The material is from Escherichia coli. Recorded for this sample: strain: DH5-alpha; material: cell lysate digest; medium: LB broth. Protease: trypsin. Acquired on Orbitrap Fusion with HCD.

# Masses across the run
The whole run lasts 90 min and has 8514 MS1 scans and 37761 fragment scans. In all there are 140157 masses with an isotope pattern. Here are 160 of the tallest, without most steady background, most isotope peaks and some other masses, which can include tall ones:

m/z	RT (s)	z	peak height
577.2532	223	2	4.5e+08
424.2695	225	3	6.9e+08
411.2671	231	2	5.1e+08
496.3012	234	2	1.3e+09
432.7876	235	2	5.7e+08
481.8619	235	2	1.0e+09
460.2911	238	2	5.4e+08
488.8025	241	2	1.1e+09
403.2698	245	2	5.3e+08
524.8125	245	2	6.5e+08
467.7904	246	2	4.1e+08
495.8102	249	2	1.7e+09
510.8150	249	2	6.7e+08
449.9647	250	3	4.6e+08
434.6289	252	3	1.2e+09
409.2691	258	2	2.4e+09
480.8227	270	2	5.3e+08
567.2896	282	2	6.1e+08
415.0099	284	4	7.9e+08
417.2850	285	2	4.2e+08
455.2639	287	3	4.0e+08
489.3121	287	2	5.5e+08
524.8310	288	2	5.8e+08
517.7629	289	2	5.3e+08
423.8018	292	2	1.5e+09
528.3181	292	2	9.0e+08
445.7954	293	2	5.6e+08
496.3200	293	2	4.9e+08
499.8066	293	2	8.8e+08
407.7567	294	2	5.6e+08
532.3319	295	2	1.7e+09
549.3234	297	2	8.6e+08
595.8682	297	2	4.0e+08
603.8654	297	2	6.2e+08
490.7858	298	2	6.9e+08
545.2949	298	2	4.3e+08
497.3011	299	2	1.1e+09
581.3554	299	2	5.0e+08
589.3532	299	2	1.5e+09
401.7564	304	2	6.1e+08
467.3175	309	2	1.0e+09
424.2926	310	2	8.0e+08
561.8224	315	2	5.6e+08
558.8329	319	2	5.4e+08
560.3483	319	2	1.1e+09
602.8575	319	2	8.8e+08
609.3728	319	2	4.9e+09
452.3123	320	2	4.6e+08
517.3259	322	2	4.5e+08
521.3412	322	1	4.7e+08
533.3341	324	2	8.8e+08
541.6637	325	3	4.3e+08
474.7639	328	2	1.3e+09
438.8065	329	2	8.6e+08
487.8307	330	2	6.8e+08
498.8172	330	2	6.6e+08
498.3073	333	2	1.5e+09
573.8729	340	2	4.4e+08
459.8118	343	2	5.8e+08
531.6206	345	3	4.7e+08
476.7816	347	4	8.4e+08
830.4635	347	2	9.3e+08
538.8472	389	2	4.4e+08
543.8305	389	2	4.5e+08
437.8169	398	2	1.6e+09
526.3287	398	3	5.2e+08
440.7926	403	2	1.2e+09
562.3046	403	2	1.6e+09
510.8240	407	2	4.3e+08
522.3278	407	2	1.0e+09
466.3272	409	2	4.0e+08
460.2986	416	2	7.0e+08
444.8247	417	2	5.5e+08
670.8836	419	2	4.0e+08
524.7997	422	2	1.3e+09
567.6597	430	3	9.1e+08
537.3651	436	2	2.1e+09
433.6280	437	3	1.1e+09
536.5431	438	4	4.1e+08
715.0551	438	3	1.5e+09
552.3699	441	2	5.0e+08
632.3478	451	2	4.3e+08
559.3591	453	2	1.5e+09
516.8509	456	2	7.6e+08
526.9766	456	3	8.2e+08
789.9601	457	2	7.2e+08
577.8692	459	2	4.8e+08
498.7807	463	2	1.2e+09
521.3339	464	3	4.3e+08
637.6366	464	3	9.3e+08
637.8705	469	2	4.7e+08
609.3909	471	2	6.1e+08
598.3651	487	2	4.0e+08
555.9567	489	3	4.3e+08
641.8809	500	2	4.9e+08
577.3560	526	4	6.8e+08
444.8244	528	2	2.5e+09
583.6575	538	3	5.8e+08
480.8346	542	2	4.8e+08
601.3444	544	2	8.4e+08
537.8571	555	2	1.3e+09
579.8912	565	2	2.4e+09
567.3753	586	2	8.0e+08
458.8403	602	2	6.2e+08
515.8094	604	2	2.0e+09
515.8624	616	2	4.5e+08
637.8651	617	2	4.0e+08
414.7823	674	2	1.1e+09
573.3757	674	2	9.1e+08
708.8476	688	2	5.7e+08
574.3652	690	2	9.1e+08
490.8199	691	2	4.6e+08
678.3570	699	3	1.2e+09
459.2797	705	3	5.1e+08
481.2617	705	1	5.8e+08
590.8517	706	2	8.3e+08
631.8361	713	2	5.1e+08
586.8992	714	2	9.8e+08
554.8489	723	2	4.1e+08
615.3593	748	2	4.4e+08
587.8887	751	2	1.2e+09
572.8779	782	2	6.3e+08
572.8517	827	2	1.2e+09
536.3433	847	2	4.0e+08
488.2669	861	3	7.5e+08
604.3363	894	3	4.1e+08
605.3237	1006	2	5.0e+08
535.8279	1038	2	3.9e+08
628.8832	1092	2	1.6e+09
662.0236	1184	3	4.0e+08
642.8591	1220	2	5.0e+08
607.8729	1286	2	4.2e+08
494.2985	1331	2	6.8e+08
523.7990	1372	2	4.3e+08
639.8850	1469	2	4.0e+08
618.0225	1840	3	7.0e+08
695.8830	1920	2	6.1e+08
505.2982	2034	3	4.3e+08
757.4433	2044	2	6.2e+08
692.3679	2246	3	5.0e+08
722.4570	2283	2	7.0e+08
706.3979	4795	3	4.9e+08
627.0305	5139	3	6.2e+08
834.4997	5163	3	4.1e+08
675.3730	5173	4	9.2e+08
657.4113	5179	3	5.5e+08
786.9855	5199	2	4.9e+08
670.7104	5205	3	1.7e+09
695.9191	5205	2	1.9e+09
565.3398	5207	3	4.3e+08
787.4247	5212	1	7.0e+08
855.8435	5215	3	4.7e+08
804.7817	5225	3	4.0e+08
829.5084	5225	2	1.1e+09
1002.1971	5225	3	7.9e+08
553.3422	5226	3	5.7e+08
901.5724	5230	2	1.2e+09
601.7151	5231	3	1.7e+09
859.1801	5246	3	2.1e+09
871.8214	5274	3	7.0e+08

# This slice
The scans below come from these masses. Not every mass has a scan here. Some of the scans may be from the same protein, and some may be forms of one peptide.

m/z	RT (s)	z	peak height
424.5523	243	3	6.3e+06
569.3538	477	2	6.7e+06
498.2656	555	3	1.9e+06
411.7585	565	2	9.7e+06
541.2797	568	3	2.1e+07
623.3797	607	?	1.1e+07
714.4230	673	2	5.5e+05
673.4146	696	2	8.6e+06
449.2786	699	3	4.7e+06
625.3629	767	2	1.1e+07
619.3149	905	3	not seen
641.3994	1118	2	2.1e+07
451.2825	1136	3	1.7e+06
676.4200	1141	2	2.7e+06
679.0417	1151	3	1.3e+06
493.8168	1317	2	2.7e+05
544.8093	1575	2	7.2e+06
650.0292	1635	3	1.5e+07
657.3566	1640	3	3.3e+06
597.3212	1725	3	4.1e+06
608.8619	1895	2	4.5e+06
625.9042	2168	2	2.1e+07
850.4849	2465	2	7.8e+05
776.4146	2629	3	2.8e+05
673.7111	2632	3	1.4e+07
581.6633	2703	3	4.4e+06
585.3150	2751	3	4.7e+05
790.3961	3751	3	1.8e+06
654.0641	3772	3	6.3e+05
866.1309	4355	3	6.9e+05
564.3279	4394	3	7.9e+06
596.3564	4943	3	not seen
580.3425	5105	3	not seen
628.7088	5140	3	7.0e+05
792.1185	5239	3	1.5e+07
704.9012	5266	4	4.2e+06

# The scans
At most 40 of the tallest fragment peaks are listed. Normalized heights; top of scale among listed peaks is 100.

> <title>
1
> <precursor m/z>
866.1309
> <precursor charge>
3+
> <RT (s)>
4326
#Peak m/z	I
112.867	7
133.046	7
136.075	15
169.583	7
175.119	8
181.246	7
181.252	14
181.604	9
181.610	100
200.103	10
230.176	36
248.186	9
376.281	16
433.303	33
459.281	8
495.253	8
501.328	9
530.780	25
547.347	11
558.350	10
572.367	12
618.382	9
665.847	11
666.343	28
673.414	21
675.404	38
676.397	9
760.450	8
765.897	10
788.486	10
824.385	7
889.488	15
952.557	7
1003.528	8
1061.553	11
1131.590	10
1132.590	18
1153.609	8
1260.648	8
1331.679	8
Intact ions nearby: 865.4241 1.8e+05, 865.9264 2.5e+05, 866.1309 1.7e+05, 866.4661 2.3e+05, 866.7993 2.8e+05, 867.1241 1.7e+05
Best match: [TMT6plex]-IGTATSENGAQAISDYLGANGK[TMT6plex]
Probability correct: 99%
Protein: 3-oxoacyl-[acyl-carrier-protein] reductase FabG (fabG, P0AEK2)
Peak identities:
675.404 y5
433.303 y2
673.414 b5
376.281 y1
136.075 Y immonium
889.488 b7
572.367 b4
547.347 y3
788.486 y6
1131.590 b10
501.328 b3
618.382 y4
760.450 b6
1003.528 b8
1153.609 y9

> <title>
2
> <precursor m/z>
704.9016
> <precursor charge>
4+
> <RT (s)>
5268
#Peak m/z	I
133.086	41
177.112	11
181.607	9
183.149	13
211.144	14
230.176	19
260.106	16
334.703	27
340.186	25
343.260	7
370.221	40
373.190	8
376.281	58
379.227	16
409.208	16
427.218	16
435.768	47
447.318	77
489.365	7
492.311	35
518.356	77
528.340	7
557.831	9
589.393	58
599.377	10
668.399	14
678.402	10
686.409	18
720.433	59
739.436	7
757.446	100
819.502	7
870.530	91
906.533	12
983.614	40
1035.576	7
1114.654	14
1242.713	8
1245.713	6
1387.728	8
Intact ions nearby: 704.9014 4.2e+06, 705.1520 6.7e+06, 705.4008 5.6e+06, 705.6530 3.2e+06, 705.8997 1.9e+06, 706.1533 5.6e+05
Best match: [TMT6plex]-IANASALLMQLESPLESVMAAAK[TMT6plex]
Probability correct: 99%
Protein: Ribokinase (rbsK, P0A9J7)
Peak identities:
757.446 b6
870.530 b7
518.356 y3
447.318 y2
720.433 y5
376.281 y1
589.393 y4
983.614 b8
686.409 b5
260.106 internal MQ
1114.654 b9
668.399 b5-H2O
211.144 internal PL
183.149 internal PL-CO
906.533 y7
599.377 b4
1242.713 b10
819.502 y6
1035.576 y8
343.260 b1
528.340 b3
739.436 b6-H2O
1245.713 y10

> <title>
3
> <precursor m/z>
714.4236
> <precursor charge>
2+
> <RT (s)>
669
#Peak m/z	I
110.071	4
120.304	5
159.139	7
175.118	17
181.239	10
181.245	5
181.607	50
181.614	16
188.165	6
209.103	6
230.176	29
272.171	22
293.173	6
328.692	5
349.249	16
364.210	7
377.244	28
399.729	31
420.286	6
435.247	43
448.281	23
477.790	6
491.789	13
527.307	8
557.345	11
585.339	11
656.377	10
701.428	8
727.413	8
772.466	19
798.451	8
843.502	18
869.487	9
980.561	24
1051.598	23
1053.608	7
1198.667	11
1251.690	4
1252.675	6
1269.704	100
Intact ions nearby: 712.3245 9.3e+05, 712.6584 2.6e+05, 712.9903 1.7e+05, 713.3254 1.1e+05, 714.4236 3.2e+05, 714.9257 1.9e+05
Best match: [TMT6plex]-FAHAAAAIAVTR
Probability correct: 99%
Protein: Ribokinase (rbsK, P0A9J7)
Peak identities:
435.247 b7^2
399.729 b6^2
377.244 b1
980.561 y10
1051.598 y11
448.281 b2
772.466 y8
843.502 y9
175.118 y1
349.249 a1
491.789 b8^2
585.339 b3
557.345 a3
656.377 b4
869.487 b7
527.307 b9^2
701.428 y7
798.451 b6
727.413 b5
1053.608 b9
209.103 internal AH
420.286 a2
110.071 H immonium

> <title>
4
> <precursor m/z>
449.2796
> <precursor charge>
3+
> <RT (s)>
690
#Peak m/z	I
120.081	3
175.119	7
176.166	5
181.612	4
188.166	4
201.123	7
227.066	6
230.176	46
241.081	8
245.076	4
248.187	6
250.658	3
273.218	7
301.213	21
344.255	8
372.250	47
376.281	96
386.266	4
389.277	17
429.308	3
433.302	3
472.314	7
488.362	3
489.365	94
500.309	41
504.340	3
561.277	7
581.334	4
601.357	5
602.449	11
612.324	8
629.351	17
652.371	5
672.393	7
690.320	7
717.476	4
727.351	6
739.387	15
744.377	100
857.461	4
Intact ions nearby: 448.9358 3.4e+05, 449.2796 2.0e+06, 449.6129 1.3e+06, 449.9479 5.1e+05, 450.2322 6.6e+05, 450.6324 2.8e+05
Best match: [TMT6plex]-AAQEDILK[TMT6plex]
Probability correct: 99%
Protein: Isoleucine--tRNA ligase (ileS, P00956)
Peak identities:
744.377 b5
376.281 y1
489.365 y2
372.250 b2
500.309 b3
301.213 b1
629.351 b4
602.449 y3
612.324 b4-NH3
344.255 a2
472.314 a3
273.218 a1
727.351 b5-NH3
601.357 a4
717.476 y4
857.461 b6

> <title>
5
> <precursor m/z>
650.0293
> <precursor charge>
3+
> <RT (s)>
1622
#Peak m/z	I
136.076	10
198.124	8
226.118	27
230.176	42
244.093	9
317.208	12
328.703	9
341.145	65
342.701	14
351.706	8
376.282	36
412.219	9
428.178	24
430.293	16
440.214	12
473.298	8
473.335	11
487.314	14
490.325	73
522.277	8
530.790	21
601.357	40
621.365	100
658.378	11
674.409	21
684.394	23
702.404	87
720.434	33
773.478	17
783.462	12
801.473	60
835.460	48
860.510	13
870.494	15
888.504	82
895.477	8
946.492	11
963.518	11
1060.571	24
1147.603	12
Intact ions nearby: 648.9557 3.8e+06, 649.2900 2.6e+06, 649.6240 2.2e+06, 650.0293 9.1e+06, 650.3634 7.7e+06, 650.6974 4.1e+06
Best match: [TMT6plex]-SIGNTVSPQDVMNK[TMT6plex]
Probability correct: 99%
Protein: Isoleucine--tRNA ligase (ileS, P00956)
Peak identities:
621.365 y3
702.404 b5
888.504 b7
490.325 y2
341.145 internal PQD
801.473 b6
835.460 y5
601.357 b4
376.282 y1
720.434 y4
226.118 internal PQ
1060.571 y7
684.394 b5-H2O
530.790 y7^2
674.409 a5
773.478 a6
430.293 b2
870.494 b7-H2O
487.314 b3
860.510 a7
317.208 b1
1147.603 y8
783.462 b6-H2O
946.492 y6-NH3
963.518 y6
412.219 internal VSPQ
244.093 internal QD
473.298 y2-NH3
522.277 y7-NH3^2
198.124 internal PQ-CO

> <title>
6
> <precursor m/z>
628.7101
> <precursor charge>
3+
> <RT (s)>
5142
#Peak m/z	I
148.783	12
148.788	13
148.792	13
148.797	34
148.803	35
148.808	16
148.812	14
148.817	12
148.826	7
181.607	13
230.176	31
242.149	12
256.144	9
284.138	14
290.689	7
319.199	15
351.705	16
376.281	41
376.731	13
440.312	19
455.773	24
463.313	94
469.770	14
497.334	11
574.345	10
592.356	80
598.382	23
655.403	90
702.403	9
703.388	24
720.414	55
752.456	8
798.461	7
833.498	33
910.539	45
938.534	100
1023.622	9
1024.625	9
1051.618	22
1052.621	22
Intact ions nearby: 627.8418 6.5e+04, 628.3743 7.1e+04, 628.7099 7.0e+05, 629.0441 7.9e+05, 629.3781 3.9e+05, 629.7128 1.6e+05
Best match: [TMT6plex]-PIGTGPWILQESK[TMT6plex]
Probability correct: 99%
Protein: Nickel-binding periplasmic protein (nikA, P33590)
Peak identities:
938.534 b7
463.313 y2
655.403 b5
592.356 y3
720.414 y4
910.539 a7
376.281 y1
833.498 y5
703.388 y4-NH3
598.382 b4
1052.621 b8 M+1
1051.618 b8
440.312 b2
351.705 y4-H2O^2
497.334 b3
574.345 y3-H2O
702.403 y4-H2O
1024.625 a8 M+1
1023.622 a8
752.456 b6

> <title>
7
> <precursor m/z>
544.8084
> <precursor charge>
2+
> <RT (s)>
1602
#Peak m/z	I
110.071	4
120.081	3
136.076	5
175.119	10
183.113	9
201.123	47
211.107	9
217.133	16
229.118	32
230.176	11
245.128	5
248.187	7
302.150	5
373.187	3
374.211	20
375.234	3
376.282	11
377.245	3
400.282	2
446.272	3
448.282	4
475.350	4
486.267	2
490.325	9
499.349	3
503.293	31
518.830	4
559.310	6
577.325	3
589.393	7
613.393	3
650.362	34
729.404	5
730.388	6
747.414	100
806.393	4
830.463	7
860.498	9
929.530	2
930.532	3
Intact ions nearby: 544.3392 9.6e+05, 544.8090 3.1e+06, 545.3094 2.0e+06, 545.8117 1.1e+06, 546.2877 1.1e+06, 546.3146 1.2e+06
Best match: no peptide assigned

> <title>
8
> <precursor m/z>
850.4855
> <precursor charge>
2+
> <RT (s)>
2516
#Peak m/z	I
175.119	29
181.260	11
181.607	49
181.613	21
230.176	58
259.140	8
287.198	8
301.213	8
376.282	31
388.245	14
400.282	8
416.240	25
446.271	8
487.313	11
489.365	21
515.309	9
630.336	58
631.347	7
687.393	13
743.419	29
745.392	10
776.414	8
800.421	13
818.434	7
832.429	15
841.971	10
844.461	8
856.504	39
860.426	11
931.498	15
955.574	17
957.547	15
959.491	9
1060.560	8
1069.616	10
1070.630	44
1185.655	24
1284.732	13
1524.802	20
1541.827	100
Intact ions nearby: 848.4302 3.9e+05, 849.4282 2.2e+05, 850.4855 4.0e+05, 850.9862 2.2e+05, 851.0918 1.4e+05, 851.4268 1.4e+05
Best match: [TMT6plex]-GEVDILVNNAGITR
Probability correct: 99%
Protein: 3-oxoacyl-[acyl-carrier-protein] reductase FabG (fabG, P0AEK2)
Peak identities:
630.336 b4
1070.630 y10
856.504 b6
743.419 b5
175.119 y1
416.240 b2
1185.655 y11
955.574 b7
957.547 y9
388.245 a2
1284.732 y12
487.313 a3
745.392 y7
841.971 prec-NH3^2
1069.616 b8
515.309 b3
446.271 y4
844.461 y8
259.140 y2-NH3
631.347 y6

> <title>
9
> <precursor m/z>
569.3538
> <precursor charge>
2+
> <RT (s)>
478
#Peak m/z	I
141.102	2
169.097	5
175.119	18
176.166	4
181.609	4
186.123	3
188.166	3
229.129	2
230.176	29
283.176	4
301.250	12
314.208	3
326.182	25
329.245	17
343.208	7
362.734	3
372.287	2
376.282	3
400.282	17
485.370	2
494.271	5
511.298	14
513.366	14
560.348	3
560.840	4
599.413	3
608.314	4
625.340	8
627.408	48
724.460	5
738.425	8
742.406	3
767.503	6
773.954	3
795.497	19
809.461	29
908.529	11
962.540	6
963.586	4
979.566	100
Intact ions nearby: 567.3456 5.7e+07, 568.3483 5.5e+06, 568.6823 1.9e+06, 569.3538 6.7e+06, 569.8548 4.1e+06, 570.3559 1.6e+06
Best match: [TMT6plex]-VALNPAPAR
Probability correct: 99%
Protein: Ribokinase (rbsK, P0A9J7)
Peak identities:
627.408 b4
809.461 y8
326.182 y3-NH3
795.497 b6
175.119 y1
329.245 b1
400.282 b2
511.298 y5
513.366 b3
301.250 a1
625.340 y6
738.425 y7
343.208 y3
767.503 a6
169.097 internal PA
494.271 y5-NH3
724.460 b5
560.840 prec-NH3^2
608.314 y6-NH3
963.586 b8
560.348 prec-H2O^2
599.413 a4
229.129 y2-NH3
372.287 a2
485.370 a3
141.102 internal PA-CO

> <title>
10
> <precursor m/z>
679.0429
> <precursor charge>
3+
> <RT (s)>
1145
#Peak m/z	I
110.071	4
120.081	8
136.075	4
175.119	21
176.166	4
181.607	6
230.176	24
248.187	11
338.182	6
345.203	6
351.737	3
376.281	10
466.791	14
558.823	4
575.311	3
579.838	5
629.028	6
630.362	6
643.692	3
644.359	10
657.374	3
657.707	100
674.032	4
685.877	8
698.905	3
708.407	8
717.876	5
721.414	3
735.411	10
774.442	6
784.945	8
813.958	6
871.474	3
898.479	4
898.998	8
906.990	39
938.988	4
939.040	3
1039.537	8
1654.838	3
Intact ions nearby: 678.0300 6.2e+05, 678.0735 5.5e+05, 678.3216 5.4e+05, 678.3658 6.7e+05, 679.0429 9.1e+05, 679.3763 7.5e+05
Best match: [TMT6plex]-DMVK[TMT6plex]PEEM[Oxidation]VVLDR
Probability correct: 99%
Protein: Isoleucine--tRNA ligase (ileS, P00956)
Peak identities:
657.707 prec-CH4SO^3
175.119 y1
466.791 b4^2
644.359 b7^2
345.203 b1
579.838 b6^2
717.876 b8^2
575.311 b3

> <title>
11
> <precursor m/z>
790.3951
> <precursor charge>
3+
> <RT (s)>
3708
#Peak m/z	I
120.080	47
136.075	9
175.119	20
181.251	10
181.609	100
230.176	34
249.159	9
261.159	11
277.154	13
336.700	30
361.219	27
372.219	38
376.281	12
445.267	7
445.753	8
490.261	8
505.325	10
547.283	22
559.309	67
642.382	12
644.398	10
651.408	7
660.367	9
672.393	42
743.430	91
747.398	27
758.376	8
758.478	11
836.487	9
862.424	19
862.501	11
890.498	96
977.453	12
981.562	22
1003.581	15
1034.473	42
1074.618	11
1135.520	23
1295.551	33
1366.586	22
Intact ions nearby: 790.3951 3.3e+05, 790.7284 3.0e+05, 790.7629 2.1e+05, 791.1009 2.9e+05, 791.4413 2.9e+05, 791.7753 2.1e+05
Best match: [TMT6plex]-SGANIAFIAC[Carbamidomethyl]TGDDSIGESVR
Probability correct: 99%
Protein: Ribokinase (rbsK, P0A9J7)
Peak identities:
890.498 b7
743.430 b6
120.080 F immonium
672.393 b5
1034.473 y10
1295.551 y12
361.219 y3
747.398 y7
1135.520 y11
1366.586 y13
547.283 y5
175.119 y1
862.424 y8
1003.581 b8
977.453 y9
862.501 a7
1074.618 b9
261.159 internal FI
660.367 y6
490.261 y4

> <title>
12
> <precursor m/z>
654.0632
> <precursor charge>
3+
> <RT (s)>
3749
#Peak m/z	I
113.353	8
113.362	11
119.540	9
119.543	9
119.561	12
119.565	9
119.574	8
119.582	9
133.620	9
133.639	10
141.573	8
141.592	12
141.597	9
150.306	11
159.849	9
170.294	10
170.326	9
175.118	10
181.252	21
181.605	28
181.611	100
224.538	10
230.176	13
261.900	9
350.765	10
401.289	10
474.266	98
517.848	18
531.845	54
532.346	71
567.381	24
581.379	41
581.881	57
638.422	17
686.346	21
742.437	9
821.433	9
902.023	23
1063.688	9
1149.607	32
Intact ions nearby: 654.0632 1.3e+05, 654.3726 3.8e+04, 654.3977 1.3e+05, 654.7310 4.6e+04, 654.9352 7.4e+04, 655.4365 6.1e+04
Best match: [TMT6plex]-K[TMT6plex]ITFNVIPDPTTR
Probability correct: 99%
Protein: Nickel-binding periplasmic protein (nikA, P33590)
Peak identities:
474.266 y4
532.346 b5^2 M+1
581.881 b6^2 M+1
531.845 b5^2
581.379 b6^2
686.346 y6
175.118 y1
350.765 b2^2
401.289 b3^2

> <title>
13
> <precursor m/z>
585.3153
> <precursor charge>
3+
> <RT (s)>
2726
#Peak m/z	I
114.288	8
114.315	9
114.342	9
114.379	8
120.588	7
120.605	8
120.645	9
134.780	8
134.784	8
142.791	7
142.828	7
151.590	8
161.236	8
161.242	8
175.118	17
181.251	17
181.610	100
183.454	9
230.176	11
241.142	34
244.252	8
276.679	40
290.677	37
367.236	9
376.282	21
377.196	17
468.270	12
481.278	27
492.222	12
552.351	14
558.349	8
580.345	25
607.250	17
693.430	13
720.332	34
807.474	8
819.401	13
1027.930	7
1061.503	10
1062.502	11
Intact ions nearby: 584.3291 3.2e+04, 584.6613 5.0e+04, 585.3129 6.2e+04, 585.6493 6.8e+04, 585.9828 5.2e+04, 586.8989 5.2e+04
Best match: [TMT6plex]-HNVINQVIDDMAR
Probability correct: 99%
Protein: Probable HTH-type transcriptional regulator LgoR (lgoR, P39399)
Peak identities:
290.677 b3^2
720.332 y6
241.142 b2^2
481.278 b2
580.345 b3
607.250 y5
377.196 y3
175.118 y1
552.351 a3
819.401 y7
693.430 b4
468.270 b6^2
492.222 y4
1062.502 y9 M+1
1061.503 y9
367.236 b1
807.474 b5

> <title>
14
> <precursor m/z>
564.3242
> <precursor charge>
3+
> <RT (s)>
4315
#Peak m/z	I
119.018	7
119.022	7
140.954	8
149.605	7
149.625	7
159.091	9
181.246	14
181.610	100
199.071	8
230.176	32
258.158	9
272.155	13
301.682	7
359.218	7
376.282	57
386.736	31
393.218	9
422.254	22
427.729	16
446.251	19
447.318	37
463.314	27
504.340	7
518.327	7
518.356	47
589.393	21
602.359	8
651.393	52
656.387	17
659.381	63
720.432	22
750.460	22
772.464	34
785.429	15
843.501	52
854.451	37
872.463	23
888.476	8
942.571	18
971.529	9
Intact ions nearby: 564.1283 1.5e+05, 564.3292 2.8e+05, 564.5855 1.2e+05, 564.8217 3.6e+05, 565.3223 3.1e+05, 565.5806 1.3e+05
Relative to scan 2, the neutral mass is about 1125.63 Da lighter. Shared peaks include scan 2's y1, y2, y3, y4 and y5.
Best match: [TMT6plex]-ESPLESVMAAAK[TMT6plex]
Probability correct: 99%
Protein: Ribokinase (rbsK, P0A9J7)
Peak identities:
376.282 y1
518.356 y3
447.318 y2
854.451 b6-H2O
872.463 b6
720.432 y5
589.393 y4
446.251 b2
656.387 b4
785.429 b5
971.529 b7
359.218 b1

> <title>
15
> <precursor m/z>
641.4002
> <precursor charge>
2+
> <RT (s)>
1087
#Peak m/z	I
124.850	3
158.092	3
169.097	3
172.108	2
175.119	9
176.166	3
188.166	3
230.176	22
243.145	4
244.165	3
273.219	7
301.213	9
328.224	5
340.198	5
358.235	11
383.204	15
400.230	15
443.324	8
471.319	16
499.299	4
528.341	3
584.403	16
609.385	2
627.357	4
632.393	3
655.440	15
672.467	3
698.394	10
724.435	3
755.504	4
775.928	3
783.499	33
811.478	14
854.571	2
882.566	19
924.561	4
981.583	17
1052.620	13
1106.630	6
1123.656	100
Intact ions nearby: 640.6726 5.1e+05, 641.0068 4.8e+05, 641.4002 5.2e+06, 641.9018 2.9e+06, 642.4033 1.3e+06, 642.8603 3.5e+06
Best match: [TMT6plex]-AGILAQVPAGR
Probability correct: 99%
Protein: 3-oxoacyl-[acyl-carrier-protein] reductase FabG (fabG, P0AEK2)
Peak identities:
783.499 b6
882.566 b7
981.583 y10
383.204 y4-NH3
400.230 y4
655.440 b5
811.478 y8
698.394 y7
175.119 y1
627.357 y6
499.299 y5
924.561 y9
632.393 prec-H2O^2
169.097 internal PA
158.092 y1-NH3
854.571 a7

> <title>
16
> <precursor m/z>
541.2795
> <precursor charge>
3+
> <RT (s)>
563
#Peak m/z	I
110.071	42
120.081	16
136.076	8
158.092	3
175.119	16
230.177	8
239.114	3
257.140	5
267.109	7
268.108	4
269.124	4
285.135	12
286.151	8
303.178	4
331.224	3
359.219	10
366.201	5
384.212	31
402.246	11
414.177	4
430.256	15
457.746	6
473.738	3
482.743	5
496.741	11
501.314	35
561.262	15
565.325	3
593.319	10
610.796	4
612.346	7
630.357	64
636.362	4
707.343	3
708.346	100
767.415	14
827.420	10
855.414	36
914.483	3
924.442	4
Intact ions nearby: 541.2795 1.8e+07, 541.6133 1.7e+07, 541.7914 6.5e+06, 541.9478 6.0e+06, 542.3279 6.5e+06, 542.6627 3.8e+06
Best match: [TMT6plex]-EAYDFHEVVQR
Probability correct: 99%
Protein: Isoleucine--tRNA ligase (ileS, P00956)
Peak identities:
708.346 b4
630.357 y5
110.071 H immonium
855.414 b5
501.314 y4
384.212 y6^2
120.081 F immonium
175.119 y1
561.262 b7^2
430.256 b2
767.415 y6
285.135 internal FH
402.246 y3
496.741 b6^2
593.319 b3
827.420 a5
286.151 y2-NH3
136.076 Y immonium
612.346 y5-H2O
267.109 internal HE
457.746 y7^2
257.140 internal FH-CO
303.178 y2
414.177 internal FHE
610.796 b8^2
239.114 internal HE-CO
565.325 a3
158.092 y1-NH3
914.483 y7

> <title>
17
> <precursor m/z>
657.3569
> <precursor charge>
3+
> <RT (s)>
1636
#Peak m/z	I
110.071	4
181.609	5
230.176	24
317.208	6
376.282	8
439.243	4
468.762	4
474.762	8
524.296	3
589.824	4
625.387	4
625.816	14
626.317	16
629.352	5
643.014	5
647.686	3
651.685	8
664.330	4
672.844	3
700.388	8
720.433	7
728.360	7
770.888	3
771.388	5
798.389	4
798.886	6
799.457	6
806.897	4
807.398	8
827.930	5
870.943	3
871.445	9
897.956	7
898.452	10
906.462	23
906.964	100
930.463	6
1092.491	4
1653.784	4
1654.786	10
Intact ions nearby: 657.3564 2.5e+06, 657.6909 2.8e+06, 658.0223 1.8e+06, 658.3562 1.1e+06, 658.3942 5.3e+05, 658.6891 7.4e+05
Best match: [TMT6plex]-SIGNTVSPQDVMNK[TMT6plex], carrying a sodium ion in place of a proton (+21.982 Da) at an undetermined site
Probability correct: 30%
Protein: Isoleucine--tRNA ligase (ileS, P00956), if the peptide is right
Peak identities:
626.317 y9-NH3^2
625.816 y9-H2O^2
651.685 prec-NH3^3
376.282 y1
720.433 y4
317.208 b1
771.388 y12^2 M+1
770.888 y12^2

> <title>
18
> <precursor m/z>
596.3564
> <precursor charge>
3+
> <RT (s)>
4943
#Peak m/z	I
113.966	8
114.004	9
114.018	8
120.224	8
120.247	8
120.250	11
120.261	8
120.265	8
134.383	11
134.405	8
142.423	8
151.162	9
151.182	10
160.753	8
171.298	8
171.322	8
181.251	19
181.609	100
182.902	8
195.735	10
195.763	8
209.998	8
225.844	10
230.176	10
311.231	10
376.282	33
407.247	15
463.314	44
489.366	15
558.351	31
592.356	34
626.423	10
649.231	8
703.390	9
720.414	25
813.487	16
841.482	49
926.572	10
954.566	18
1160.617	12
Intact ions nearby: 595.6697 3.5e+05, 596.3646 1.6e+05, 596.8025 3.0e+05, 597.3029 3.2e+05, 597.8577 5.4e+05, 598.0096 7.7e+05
Relative to scan 6, the neutral mass is about 97.06 Da lighter. The peaks in common include that scan's y1, y2, y3 and y4. Shifted by that mass: scan 6's b5 to 558.351 (b4 here), b7 to 841.482 (b6 here), b8 to 954.566 (b7 here).
Best match: [TMT6plex]-IGTGPWILQESK[TMT6plex]
Probability correct: 99%
Protein: Nickel-binding periplasmic protein (nikA, P33590)
Peak identities:
841.482 b6
463.314 y2
592.356 y3
376.282 y1
558.351 b4
720.414 y4
954.566 b7
813.487 a6
926.572 a7
703.390 y4-NH3

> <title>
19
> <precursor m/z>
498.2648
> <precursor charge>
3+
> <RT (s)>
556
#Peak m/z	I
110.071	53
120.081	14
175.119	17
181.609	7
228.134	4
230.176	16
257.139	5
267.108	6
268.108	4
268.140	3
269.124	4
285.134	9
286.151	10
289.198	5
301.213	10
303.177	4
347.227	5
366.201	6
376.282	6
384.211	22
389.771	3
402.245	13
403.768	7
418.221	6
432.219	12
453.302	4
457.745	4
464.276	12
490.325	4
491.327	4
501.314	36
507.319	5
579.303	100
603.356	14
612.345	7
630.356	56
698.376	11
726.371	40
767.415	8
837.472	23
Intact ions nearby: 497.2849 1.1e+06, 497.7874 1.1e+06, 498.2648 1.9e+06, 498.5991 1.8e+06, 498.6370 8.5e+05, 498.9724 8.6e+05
Against scan 16, the neutral mass is about 129.04 Da lighter. The peaks in common include scan 16's y1, y2, y3, y4, y5, y6, y6^2 and y7^2. Moved by the same mass, divided by the ion's charge: scan 16's b5 to 726.371 (b4 here), b6^2 to 432.219 (b5^2 here).
Best match: [TMT6plex]-AYDFHEVVQR
Probability correct: 99%
Protein: Isoleucine--tRNA ligase (ileS, P00956)
Peak identities:
630.356 y5
110.071 H immonium
726.371 b4
501.314 y4
384.211 y6^2
175.119 y1
120.081 F immonium
402.245 y3
432.219 b5^2
286.151 y2-NH3
285.134 internal FH
767.415 y6
612.345 y5-H2O
267.108 internal HE
257.139 internal FH-CO
303.177 y2
457.745 y7^2
228.134 internal VQ

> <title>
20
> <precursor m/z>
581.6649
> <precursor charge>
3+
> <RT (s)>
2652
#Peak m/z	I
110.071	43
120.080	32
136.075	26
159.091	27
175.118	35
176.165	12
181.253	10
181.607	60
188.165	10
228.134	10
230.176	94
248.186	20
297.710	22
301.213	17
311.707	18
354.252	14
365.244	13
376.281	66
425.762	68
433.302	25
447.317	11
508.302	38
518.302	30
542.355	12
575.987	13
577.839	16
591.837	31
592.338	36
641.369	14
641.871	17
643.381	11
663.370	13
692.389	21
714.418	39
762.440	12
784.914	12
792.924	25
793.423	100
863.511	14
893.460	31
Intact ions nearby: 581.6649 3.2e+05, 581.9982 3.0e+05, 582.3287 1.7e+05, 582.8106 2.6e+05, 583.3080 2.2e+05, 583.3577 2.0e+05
Best match: no peptide assigned

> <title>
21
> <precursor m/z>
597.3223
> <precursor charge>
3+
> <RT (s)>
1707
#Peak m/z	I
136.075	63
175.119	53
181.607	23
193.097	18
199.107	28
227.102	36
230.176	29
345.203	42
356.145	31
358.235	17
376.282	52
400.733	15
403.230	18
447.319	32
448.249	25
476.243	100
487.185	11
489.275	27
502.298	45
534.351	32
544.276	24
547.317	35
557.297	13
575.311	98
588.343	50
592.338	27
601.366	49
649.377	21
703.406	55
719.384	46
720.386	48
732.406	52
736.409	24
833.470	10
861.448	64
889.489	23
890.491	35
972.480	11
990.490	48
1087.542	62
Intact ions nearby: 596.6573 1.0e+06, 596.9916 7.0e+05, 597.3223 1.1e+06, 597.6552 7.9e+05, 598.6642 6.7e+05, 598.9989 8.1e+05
Best match: DMVK[TMT6plex]PEEMVVLDR
Probability correct: 99%
Protein: Isoleucine--tRNA ligase (ileS, P00956)
Peak identities:
861.448 y7
1087.542 y9
703.406 b4
175.119 y1
732.406 y6
601.366 y5
990.490 y8
502.298 y4
356.145 internal PEE
544.276 y9^2
403.230 y3
400.733 b5^2
972.480 y8-H2O
487.185 internal PEEM

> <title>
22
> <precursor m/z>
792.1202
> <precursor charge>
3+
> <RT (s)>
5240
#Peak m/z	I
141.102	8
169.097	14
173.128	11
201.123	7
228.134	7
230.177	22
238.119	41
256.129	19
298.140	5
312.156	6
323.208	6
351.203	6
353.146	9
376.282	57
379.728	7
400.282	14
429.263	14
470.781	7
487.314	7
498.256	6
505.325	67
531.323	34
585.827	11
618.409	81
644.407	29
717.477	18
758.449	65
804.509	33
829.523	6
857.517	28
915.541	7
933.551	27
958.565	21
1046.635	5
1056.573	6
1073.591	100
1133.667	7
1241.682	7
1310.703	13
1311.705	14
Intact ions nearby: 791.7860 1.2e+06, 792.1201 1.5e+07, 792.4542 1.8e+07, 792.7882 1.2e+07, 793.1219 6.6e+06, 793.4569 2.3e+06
Best match: [TMT6plex]-GLMLNVTDPASIESVLEK[TMT6plex]
Probability correct: 99%
Protein: 3-oxoacyl-[acyl-carrier-protein] reductase FabG (fabG, P0AEK2)
Peak identities:
1073.591 b8
618.409 y3
505.325 y2
758.449 b5
376.282 y1
238.119 internal PAS-H2O
531.323 b3
804.509 y5
644.407 b4
857.517 b6
933.551 y6
958.565 b7
256.129 internal PAS
717.477 y4
1311.705 b11-NH3
169.097 internal PA
400.282 b2
1310.703 b11-H2O
173.128 internal VT-CO
141.102 internal PA-CO
1241.682 b10
228.134 internal LN
915.541 y6-H2O
1133.667 y8
201.123 internal VT
487.314 y2-H2O
1056.573 b8-NH3
829.523 a6
498.256 internal PASIE
1046.635 y7

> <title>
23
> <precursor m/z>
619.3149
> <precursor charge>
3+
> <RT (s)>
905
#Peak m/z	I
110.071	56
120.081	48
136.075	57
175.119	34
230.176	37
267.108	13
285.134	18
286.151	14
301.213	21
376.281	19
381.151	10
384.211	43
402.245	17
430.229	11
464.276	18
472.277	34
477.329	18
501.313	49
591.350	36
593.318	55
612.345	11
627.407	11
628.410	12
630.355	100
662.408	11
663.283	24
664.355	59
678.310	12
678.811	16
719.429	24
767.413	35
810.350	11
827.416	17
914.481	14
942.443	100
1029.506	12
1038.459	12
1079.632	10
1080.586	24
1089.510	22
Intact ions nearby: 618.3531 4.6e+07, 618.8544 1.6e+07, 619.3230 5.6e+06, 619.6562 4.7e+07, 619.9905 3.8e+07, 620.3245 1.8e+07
Compared with scan 16, this peptide measures about 234.11 Da heavier. Recurring here: that scan's y1, y3, y4, y5, y6, y6^2 and y7. Shifted by that mass, divided by the ion's charge: scan 16's b2 to 664.355 (b4 here), b3 to 827.416 (b5 here), b4 to 942.443 (b6 here), b5 to 1089.510 (b7 here), b7^2 to 678.310 (b9^2 here).
Best match: [TMT6plex]-AYEAYDFHEVVQR
Probability correct: 99%
Protein: Isoleucine--tRNA ligase (ileS, P00956)
Peak identities:
942.443 b6
630.355 y5
664.355 b4
136.075 Y immonium
110.071 H immonium
593.318 b3
501.313 y4
120.081 F immonium
384.211 y6^2
767.413 y6
175.119 y1
1089.510 b7
301.213 b1
464.276 b2
285.134 internal FH
402.245 y3
827.416 b5
678.811 b9^2 M+1
286.151 y2-NH3
914.481 y7
267.108 internal HE
678.310 b9^2
1029.506 y8
612.345 y5-H2O

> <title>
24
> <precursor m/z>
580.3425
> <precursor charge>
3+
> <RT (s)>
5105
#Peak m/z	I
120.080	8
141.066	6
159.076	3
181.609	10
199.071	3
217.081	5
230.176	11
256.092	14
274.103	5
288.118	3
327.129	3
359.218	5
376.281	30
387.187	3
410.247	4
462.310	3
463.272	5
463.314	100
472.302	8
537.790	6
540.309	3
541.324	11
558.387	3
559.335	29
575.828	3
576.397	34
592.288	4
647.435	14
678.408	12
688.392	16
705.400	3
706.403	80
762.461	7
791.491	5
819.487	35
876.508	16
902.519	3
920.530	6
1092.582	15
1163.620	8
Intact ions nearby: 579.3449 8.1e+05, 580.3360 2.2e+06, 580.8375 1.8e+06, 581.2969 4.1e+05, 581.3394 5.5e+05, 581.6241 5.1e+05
Best match: [TMT6plex]-ELSFIGTDALSK[TMT6plex]
Probability correct: 99%
Protein: Nickel-binding periplasmic protein (nikA, P33590)
Peak identities:
463.314 y2
706.403 b4
819.487 b5
576.397 y3
376.281 y1
559.335 b3
688.392 b4-H2O
876.508 b6
1092.582 b8
647.435 y4
678.408 a4
541.324 b3-H2O
1163.620 b9
472.302 b2
120.080 F immonium
762.461 y5
141.066 internal GT-H2O
920.530 y7
217.081 internal TD
359.218 b1
791.491 a5
902.519 y7-H2O
159.076 internal GT
558.387 y3-H2O
199.071 internal TD-H2O

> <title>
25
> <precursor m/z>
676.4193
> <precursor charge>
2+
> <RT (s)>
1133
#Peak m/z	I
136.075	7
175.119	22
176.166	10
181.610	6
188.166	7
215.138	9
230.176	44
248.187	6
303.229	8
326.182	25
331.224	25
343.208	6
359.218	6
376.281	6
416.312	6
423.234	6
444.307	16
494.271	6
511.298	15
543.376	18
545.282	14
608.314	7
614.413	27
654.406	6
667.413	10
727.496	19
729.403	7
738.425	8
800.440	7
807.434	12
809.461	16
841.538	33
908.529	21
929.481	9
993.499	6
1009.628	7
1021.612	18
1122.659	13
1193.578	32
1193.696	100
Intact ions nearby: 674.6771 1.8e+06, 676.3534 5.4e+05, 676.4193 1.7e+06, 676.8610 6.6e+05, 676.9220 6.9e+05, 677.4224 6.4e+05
Against scan 9, this peptide measures about 214.13 Da heavier. Shared peaks include scan 9's y1, y3, y5, y7 and y8. Moved by the same mass: scan 9's b1 to 543.376 (b3 here), b2 to 614.413 (b4 here), b3 to 727.496 (b5 here), b4 to 841.538 (b6 here), b6 to 1009.628 (b8 here).
Best match: [TMT6plex]-TIVALNPAPAR
Probability correct: 99%
Protein: Ribokinase (rbsK, P0A9J7)
Peak identities:
841.538 b6
614.413 b4
331.224 b1
326.182 y3-NH3
175.119 y1
908.529 y9
727.496 b5
543.376 b3
1021.612 y10
444.307 b2
809.461 y8
511.298 y5
667.413 prec-H2O^2
303.229 a1
738.425 y7
608.314 y6-NH3
1009.628 b8
494.271 y5-NH3
343.208 y3
416.312 a2

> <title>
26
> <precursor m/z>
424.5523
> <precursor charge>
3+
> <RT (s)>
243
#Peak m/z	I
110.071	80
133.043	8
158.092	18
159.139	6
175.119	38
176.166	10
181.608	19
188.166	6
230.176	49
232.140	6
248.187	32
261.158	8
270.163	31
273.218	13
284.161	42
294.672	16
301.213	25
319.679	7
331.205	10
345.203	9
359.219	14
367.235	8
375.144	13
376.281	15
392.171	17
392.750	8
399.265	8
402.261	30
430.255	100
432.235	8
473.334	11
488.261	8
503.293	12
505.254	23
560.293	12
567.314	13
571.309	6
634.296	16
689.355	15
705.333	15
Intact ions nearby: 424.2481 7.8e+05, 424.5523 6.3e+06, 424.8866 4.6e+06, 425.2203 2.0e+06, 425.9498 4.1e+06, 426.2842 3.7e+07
Best match: [TMT6plex]-AEHAEIC[Carbamidomethyl]GR
Probability correct: 99%
Protein: Isoleucine--tRNA ligase (ileS, P00956)
Peak identities:
110.071 H immonium
284.161 b3^2
175.119 y1
505.254 y4
158.092 y1-NH3
392.171 y3
634.296 y5
705.333 y6
375.144 y3-NH3
567.314 b3
133.043 C(cam) immonium
319.679 b4^2
232.140 y2

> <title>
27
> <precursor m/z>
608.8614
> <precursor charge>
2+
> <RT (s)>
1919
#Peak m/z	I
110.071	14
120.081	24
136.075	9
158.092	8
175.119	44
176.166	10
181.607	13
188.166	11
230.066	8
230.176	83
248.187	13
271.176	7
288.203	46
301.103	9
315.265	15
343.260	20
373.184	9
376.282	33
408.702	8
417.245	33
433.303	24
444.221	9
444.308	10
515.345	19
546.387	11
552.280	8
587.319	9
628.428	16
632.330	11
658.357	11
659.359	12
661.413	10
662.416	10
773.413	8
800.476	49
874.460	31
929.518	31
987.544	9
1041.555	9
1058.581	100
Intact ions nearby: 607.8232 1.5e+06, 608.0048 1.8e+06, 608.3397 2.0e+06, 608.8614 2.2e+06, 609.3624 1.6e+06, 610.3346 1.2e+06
Best match: [TMT6plex]-LTALGDELR
Probability correct: 99%
Protein: Isoleucine--tRNA ligase (ileS, P00956)
Peak identities:
800.476 b6
288.203 y2
175.119 y1
417.245 y3
874.460 y8
929.518 b7
343.260 b1
515.345 b3
628.428 b4
315.265 a1
444.308 b2
158.092 y1-NH3
773.413 y7
271.176 y2-NH3
Probably co-isolated: [TMT6plex]-HGYAFNELDLGK[TMT6plex]/3 at m/z 608.01, with y3 546.387, b3 587.319, b4 658.357, y4 661.413

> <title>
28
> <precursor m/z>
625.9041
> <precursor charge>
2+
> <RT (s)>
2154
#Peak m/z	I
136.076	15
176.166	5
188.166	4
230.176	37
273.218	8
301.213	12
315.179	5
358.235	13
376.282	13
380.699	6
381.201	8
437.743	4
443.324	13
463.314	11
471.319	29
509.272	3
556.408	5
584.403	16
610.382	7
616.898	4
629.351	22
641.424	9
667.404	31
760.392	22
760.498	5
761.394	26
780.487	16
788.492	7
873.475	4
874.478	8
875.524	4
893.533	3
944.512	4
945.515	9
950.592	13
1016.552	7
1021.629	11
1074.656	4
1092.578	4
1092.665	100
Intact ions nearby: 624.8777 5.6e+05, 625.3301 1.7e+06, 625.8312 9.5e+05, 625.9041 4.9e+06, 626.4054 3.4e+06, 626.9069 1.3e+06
Best match: [TMT6plex]-AGLIGFSK[TMT6plex]
Probability correct: 99%
Protein: 3-oxoacyl-[acyl-carrier-protein] reductase FabG (fabG, P0AEK2)
Peak identities:
667.404 y4
471.319 b3
780.487 y5
584.403 b4
950.592 y7
443.324 a3
358.235 b2
376.282 y1
301.213 b1
463.314 y2
641.424 b5
273.218 a1
610.382 y3
788.492 b6
760.498 a6
556.408 a4
616.898 prec-H2O^2
875.524 b7

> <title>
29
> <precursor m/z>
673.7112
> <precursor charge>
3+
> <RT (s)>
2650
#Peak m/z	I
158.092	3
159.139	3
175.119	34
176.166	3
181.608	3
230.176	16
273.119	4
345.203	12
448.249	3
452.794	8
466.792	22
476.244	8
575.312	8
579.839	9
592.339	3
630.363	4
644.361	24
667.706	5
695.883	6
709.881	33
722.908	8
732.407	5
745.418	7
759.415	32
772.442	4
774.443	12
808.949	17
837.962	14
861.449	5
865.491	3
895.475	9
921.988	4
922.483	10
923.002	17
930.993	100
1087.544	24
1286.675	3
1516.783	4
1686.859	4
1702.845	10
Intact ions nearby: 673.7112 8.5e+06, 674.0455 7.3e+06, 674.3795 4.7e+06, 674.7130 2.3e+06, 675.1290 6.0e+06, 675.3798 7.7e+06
Against scan 21, the neutral mass is about 229.17 Da heavier. The peaks in common include scan 21's y1, y6, y7 and y9.
Best match: [TMT6plex]-DMVK[TMT6plex]PEEMVVLDR
Probability correct: 99%
Protein: Isoleucine--tRNA ligase (ileS, P00956)
Peak identities:
175.119 y1
709.881 b8^2
759.415 b9^2
644.361 b7^2
1087.544 y9
466.792 b4^2
923.002 b12^2
808.949 b10^2
837.962 y12^2
345.203 b1
579.839 b6^2
476.244 b2
722.908 y10^2
575.312 b3
861.449 y7
667.706 prec-H2O^3
732.407 y6
772.442 y11^2
273.119 y2-NH3
158.092 y1-NH3
448.249 a2
865.491 b11^2

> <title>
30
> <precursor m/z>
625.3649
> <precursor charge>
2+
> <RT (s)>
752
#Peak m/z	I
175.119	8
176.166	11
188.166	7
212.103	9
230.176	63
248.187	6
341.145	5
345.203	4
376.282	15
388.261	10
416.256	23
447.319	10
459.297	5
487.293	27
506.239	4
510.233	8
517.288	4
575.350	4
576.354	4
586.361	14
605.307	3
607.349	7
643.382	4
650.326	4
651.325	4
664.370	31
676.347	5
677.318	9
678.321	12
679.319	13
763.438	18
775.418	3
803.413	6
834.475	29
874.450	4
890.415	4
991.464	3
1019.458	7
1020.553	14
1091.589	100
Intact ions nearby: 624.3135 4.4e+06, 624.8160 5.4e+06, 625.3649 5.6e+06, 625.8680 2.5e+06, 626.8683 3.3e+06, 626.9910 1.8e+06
Best match: [TMT6plex]-WAVGC[Carbamidomethyl]AK[TMT6plex]
Probability correct: 99%
Protein: Isoleucine--tRNA ligase (ileS, P00956)
Peak identities:
664.370 y4
834.475 y6
487.293 b2
416.256 b1
763.438 y5
376.282 y1
586.361 b3
388.261 a1
447.319 y2
607.349 y3
803.413 b5
459.297 a2
874.450 b6
643.382 b4
775.418 a5

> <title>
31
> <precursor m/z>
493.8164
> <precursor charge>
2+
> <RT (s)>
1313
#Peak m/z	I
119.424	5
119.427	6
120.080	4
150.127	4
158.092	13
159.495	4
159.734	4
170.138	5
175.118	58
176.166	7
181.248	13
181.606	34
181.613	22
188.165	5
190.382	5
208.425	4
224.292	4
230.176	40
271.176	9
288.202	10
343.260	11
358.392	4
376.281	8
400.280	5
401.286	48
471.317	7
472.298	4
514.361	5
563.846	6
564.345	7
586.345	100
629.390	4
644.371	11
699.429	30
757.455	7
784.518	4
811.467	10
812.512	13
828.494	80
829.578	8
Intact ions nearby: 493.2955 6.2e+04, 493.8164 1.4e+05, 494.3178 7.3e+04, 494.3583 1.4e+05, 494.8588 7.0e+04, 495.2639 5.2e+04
Best match: [TMT6plex]-LGADILR
Probability correct: 98%
Protein: Isoleucine--tRNA ligase (ileS, P00956)
Peak identities:
586.345 b4
175.118 y1
401.286 y3
699.429 b5
158.092 y1-NH3
812.512 b6
644.371 y6
343.260 b1
288.202 y2
271.176 y2-NH3
471.317 b3
400.280 b2
784.518 a6

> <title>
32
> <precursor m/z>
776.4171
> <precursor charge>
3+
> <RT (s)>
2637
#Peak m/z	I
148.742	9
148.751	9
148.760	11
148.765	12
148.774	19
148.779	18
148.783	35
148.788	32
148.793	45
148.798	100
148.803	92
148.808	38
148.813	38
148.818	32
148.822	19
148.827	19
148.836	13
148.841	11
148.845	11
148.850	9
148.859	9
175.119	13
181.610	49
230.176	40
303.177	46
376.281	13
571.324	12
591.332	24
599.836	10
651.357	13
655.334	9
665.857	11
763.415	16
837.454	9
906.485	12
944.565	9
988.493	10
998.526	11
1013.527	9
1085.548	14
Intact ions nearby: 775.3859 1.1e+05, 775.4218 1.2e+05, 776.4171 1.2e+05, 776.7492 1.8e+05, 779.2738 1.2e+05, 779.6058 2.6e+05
Best match: [TMT6plex]-FYDK[TMT6plex]EGMPVVADVDQR
Probability correct: 90%
Protein: Uncharacterized transcriptional regulator YjhU (yjhU, P39356)
Peak identities:
303.177 y2
763.415 b9^2
175.119 y1
571.324 b5^2
998.526 y9
599.836 b6^2
655.334 b3

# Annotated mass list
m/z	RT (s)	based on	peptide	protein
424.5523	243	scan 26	[TMT6plex]-AEHAEIC[Carbamidomethyl]GR	ileS
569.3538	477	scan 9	[TMT6plex]-VALNPAPAR	rbsK
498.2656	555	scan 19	[TMT6plex]-AYDFHEVVQR	ileS
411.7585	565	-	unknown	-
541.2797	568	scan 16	[TMT6plex]-EAYDFHEVVQR	ileS
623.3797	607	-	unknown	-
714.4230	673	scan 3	[TMT6plex]-FAHAAAAIAVTR	rbsK
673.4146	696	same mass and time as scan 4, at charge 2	[TMT6plex]-AAQEDILK[TMT6plex]	ileS
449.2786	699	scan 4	[TMT6plex]-AAQEDILK[TMT6plex]	ileS
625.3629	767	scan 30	[TMT6plex]-WAVGC[Carbamidomethyl]AK[TMT6plex]	ileS
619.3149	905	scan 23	[TMT6plex]-AYEAYDFHEVVQR	ileS
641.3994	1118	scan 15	[TMT6plex]-AGILAQVPAGR	fabG
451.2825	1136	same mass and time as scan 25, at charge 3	[TMT6plex]-TIVALNPAPAR	rbsK
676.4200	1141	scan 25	[TMT6plex]-TIVALNPAPAR	rbsK
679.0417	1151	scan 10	[TMT6plex]-DMVK[TMT6plex]PEEM[Oxidation]VVLDR	ileS
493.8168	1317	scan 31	[TMT6plex]-LGADILR	ileS
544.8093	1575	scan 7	unknown	-
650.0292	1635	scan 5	[TMT6plex]-SIGNTVSPQDVMNK[TMT6plex]	ileS
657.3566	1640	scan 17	[TMT6plex]-SIGNTVSPQDVMNK[TMT6plex], carrying a sodium ion in place of a proton (+21.982 Da) at an undetermined site (only a guess)	ileS, if the peptide is right
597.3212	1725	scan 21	DMVK[TMT6plex]PEEMVVLDR	ileS
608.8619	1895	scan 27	[TMT6plex]-LTALGDELR	ileS
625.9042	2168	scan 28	[TMT6plex]-AGLIGFSK[TMT6plex]	fabG
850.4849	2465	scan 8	[TMT6plex]-GEVDILVNNAGITR	fabG
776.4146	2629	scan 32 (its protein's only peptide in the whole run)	[TMT6plex]-FYDK[TMT6plex]EGMPVVADVDQR	yjhU (rests on one peptide)
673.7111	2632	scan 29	[TMT6plex]-DMVK[TMT6plex]PEEMVVLDR	ileS
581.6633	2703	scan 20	unknown	-
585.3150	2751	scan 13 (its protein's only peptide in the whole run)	[TMT6plex]-HNVINQVIDDMAR	lgoR (rests on one peptide)
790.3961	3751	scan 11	[TMT6plex]-SGANIAFIAC[Carbamidomethyl]TGDDSIGESVR	rbsK
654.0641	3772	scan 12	[TMT6plex]-K[TMT6plex]ITFNVIPDPTTR	nikA
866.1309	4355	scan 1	[TMT6plex]-IGTATSENGAQAISDYLGANGK[TMT6plex]	fabG
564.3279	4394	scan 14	[TMT6plex]-ESPLESVMAAAK[TMT6plex]	rbsK
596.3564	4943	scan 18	[TMT6plex]-IGTGPWILQESK[TMT6plex]	nikA
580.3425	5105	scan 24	[TMT6plex]-ELSFIGTDALSK[TMT6plex]	nikA
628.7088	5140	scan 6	[TMT6plex]-PIGTGPWILQESK[TMT6plex]	nikA
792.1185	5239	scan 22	[TMT6plex]-GLMLNVTDPASIESVLEK[TMT6plex]	fabG
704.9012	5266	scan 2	[TMT6plex]-IANASALLMQLESPLESVMAAAK[TMT6plex]	rbsK

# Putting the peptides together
- Scans 1, 8, 15, 22 and 28: 5 peptides of 3-oxoacyl-[acyl-carrier-protein] reductase FabG (fabG, P0AEK2). These scans cover residues 33-72, 78-91, 156-163 and 198-208 of its 244 residues.
- Scans 2, 3, 9, 11, 14 and 25: 6 peptides of Ribokinase (rbsK, P0A9J7). These scans cover residues 54-74, 132-154, 161-171 and 277-288 of its 309 residues.
- Scans 4, 5, 10, 16, 19, 21, 23, 26, 27, 29, 30 and 31: 10 peptides of Isoleucine--tRNA ligase (ileS, P00956). These scans cover residues 606-626, 674-714, 852-860 and 915-923 of its 938 residues. Scan 17 may belong here too.
- Scans 6, 12, 18 and 24: 4 peptides of Nickel-binding periplasmic protein (nikA, P33590). These scans cover residues 181-193, 215-227 and 365-376 of its 524 residues.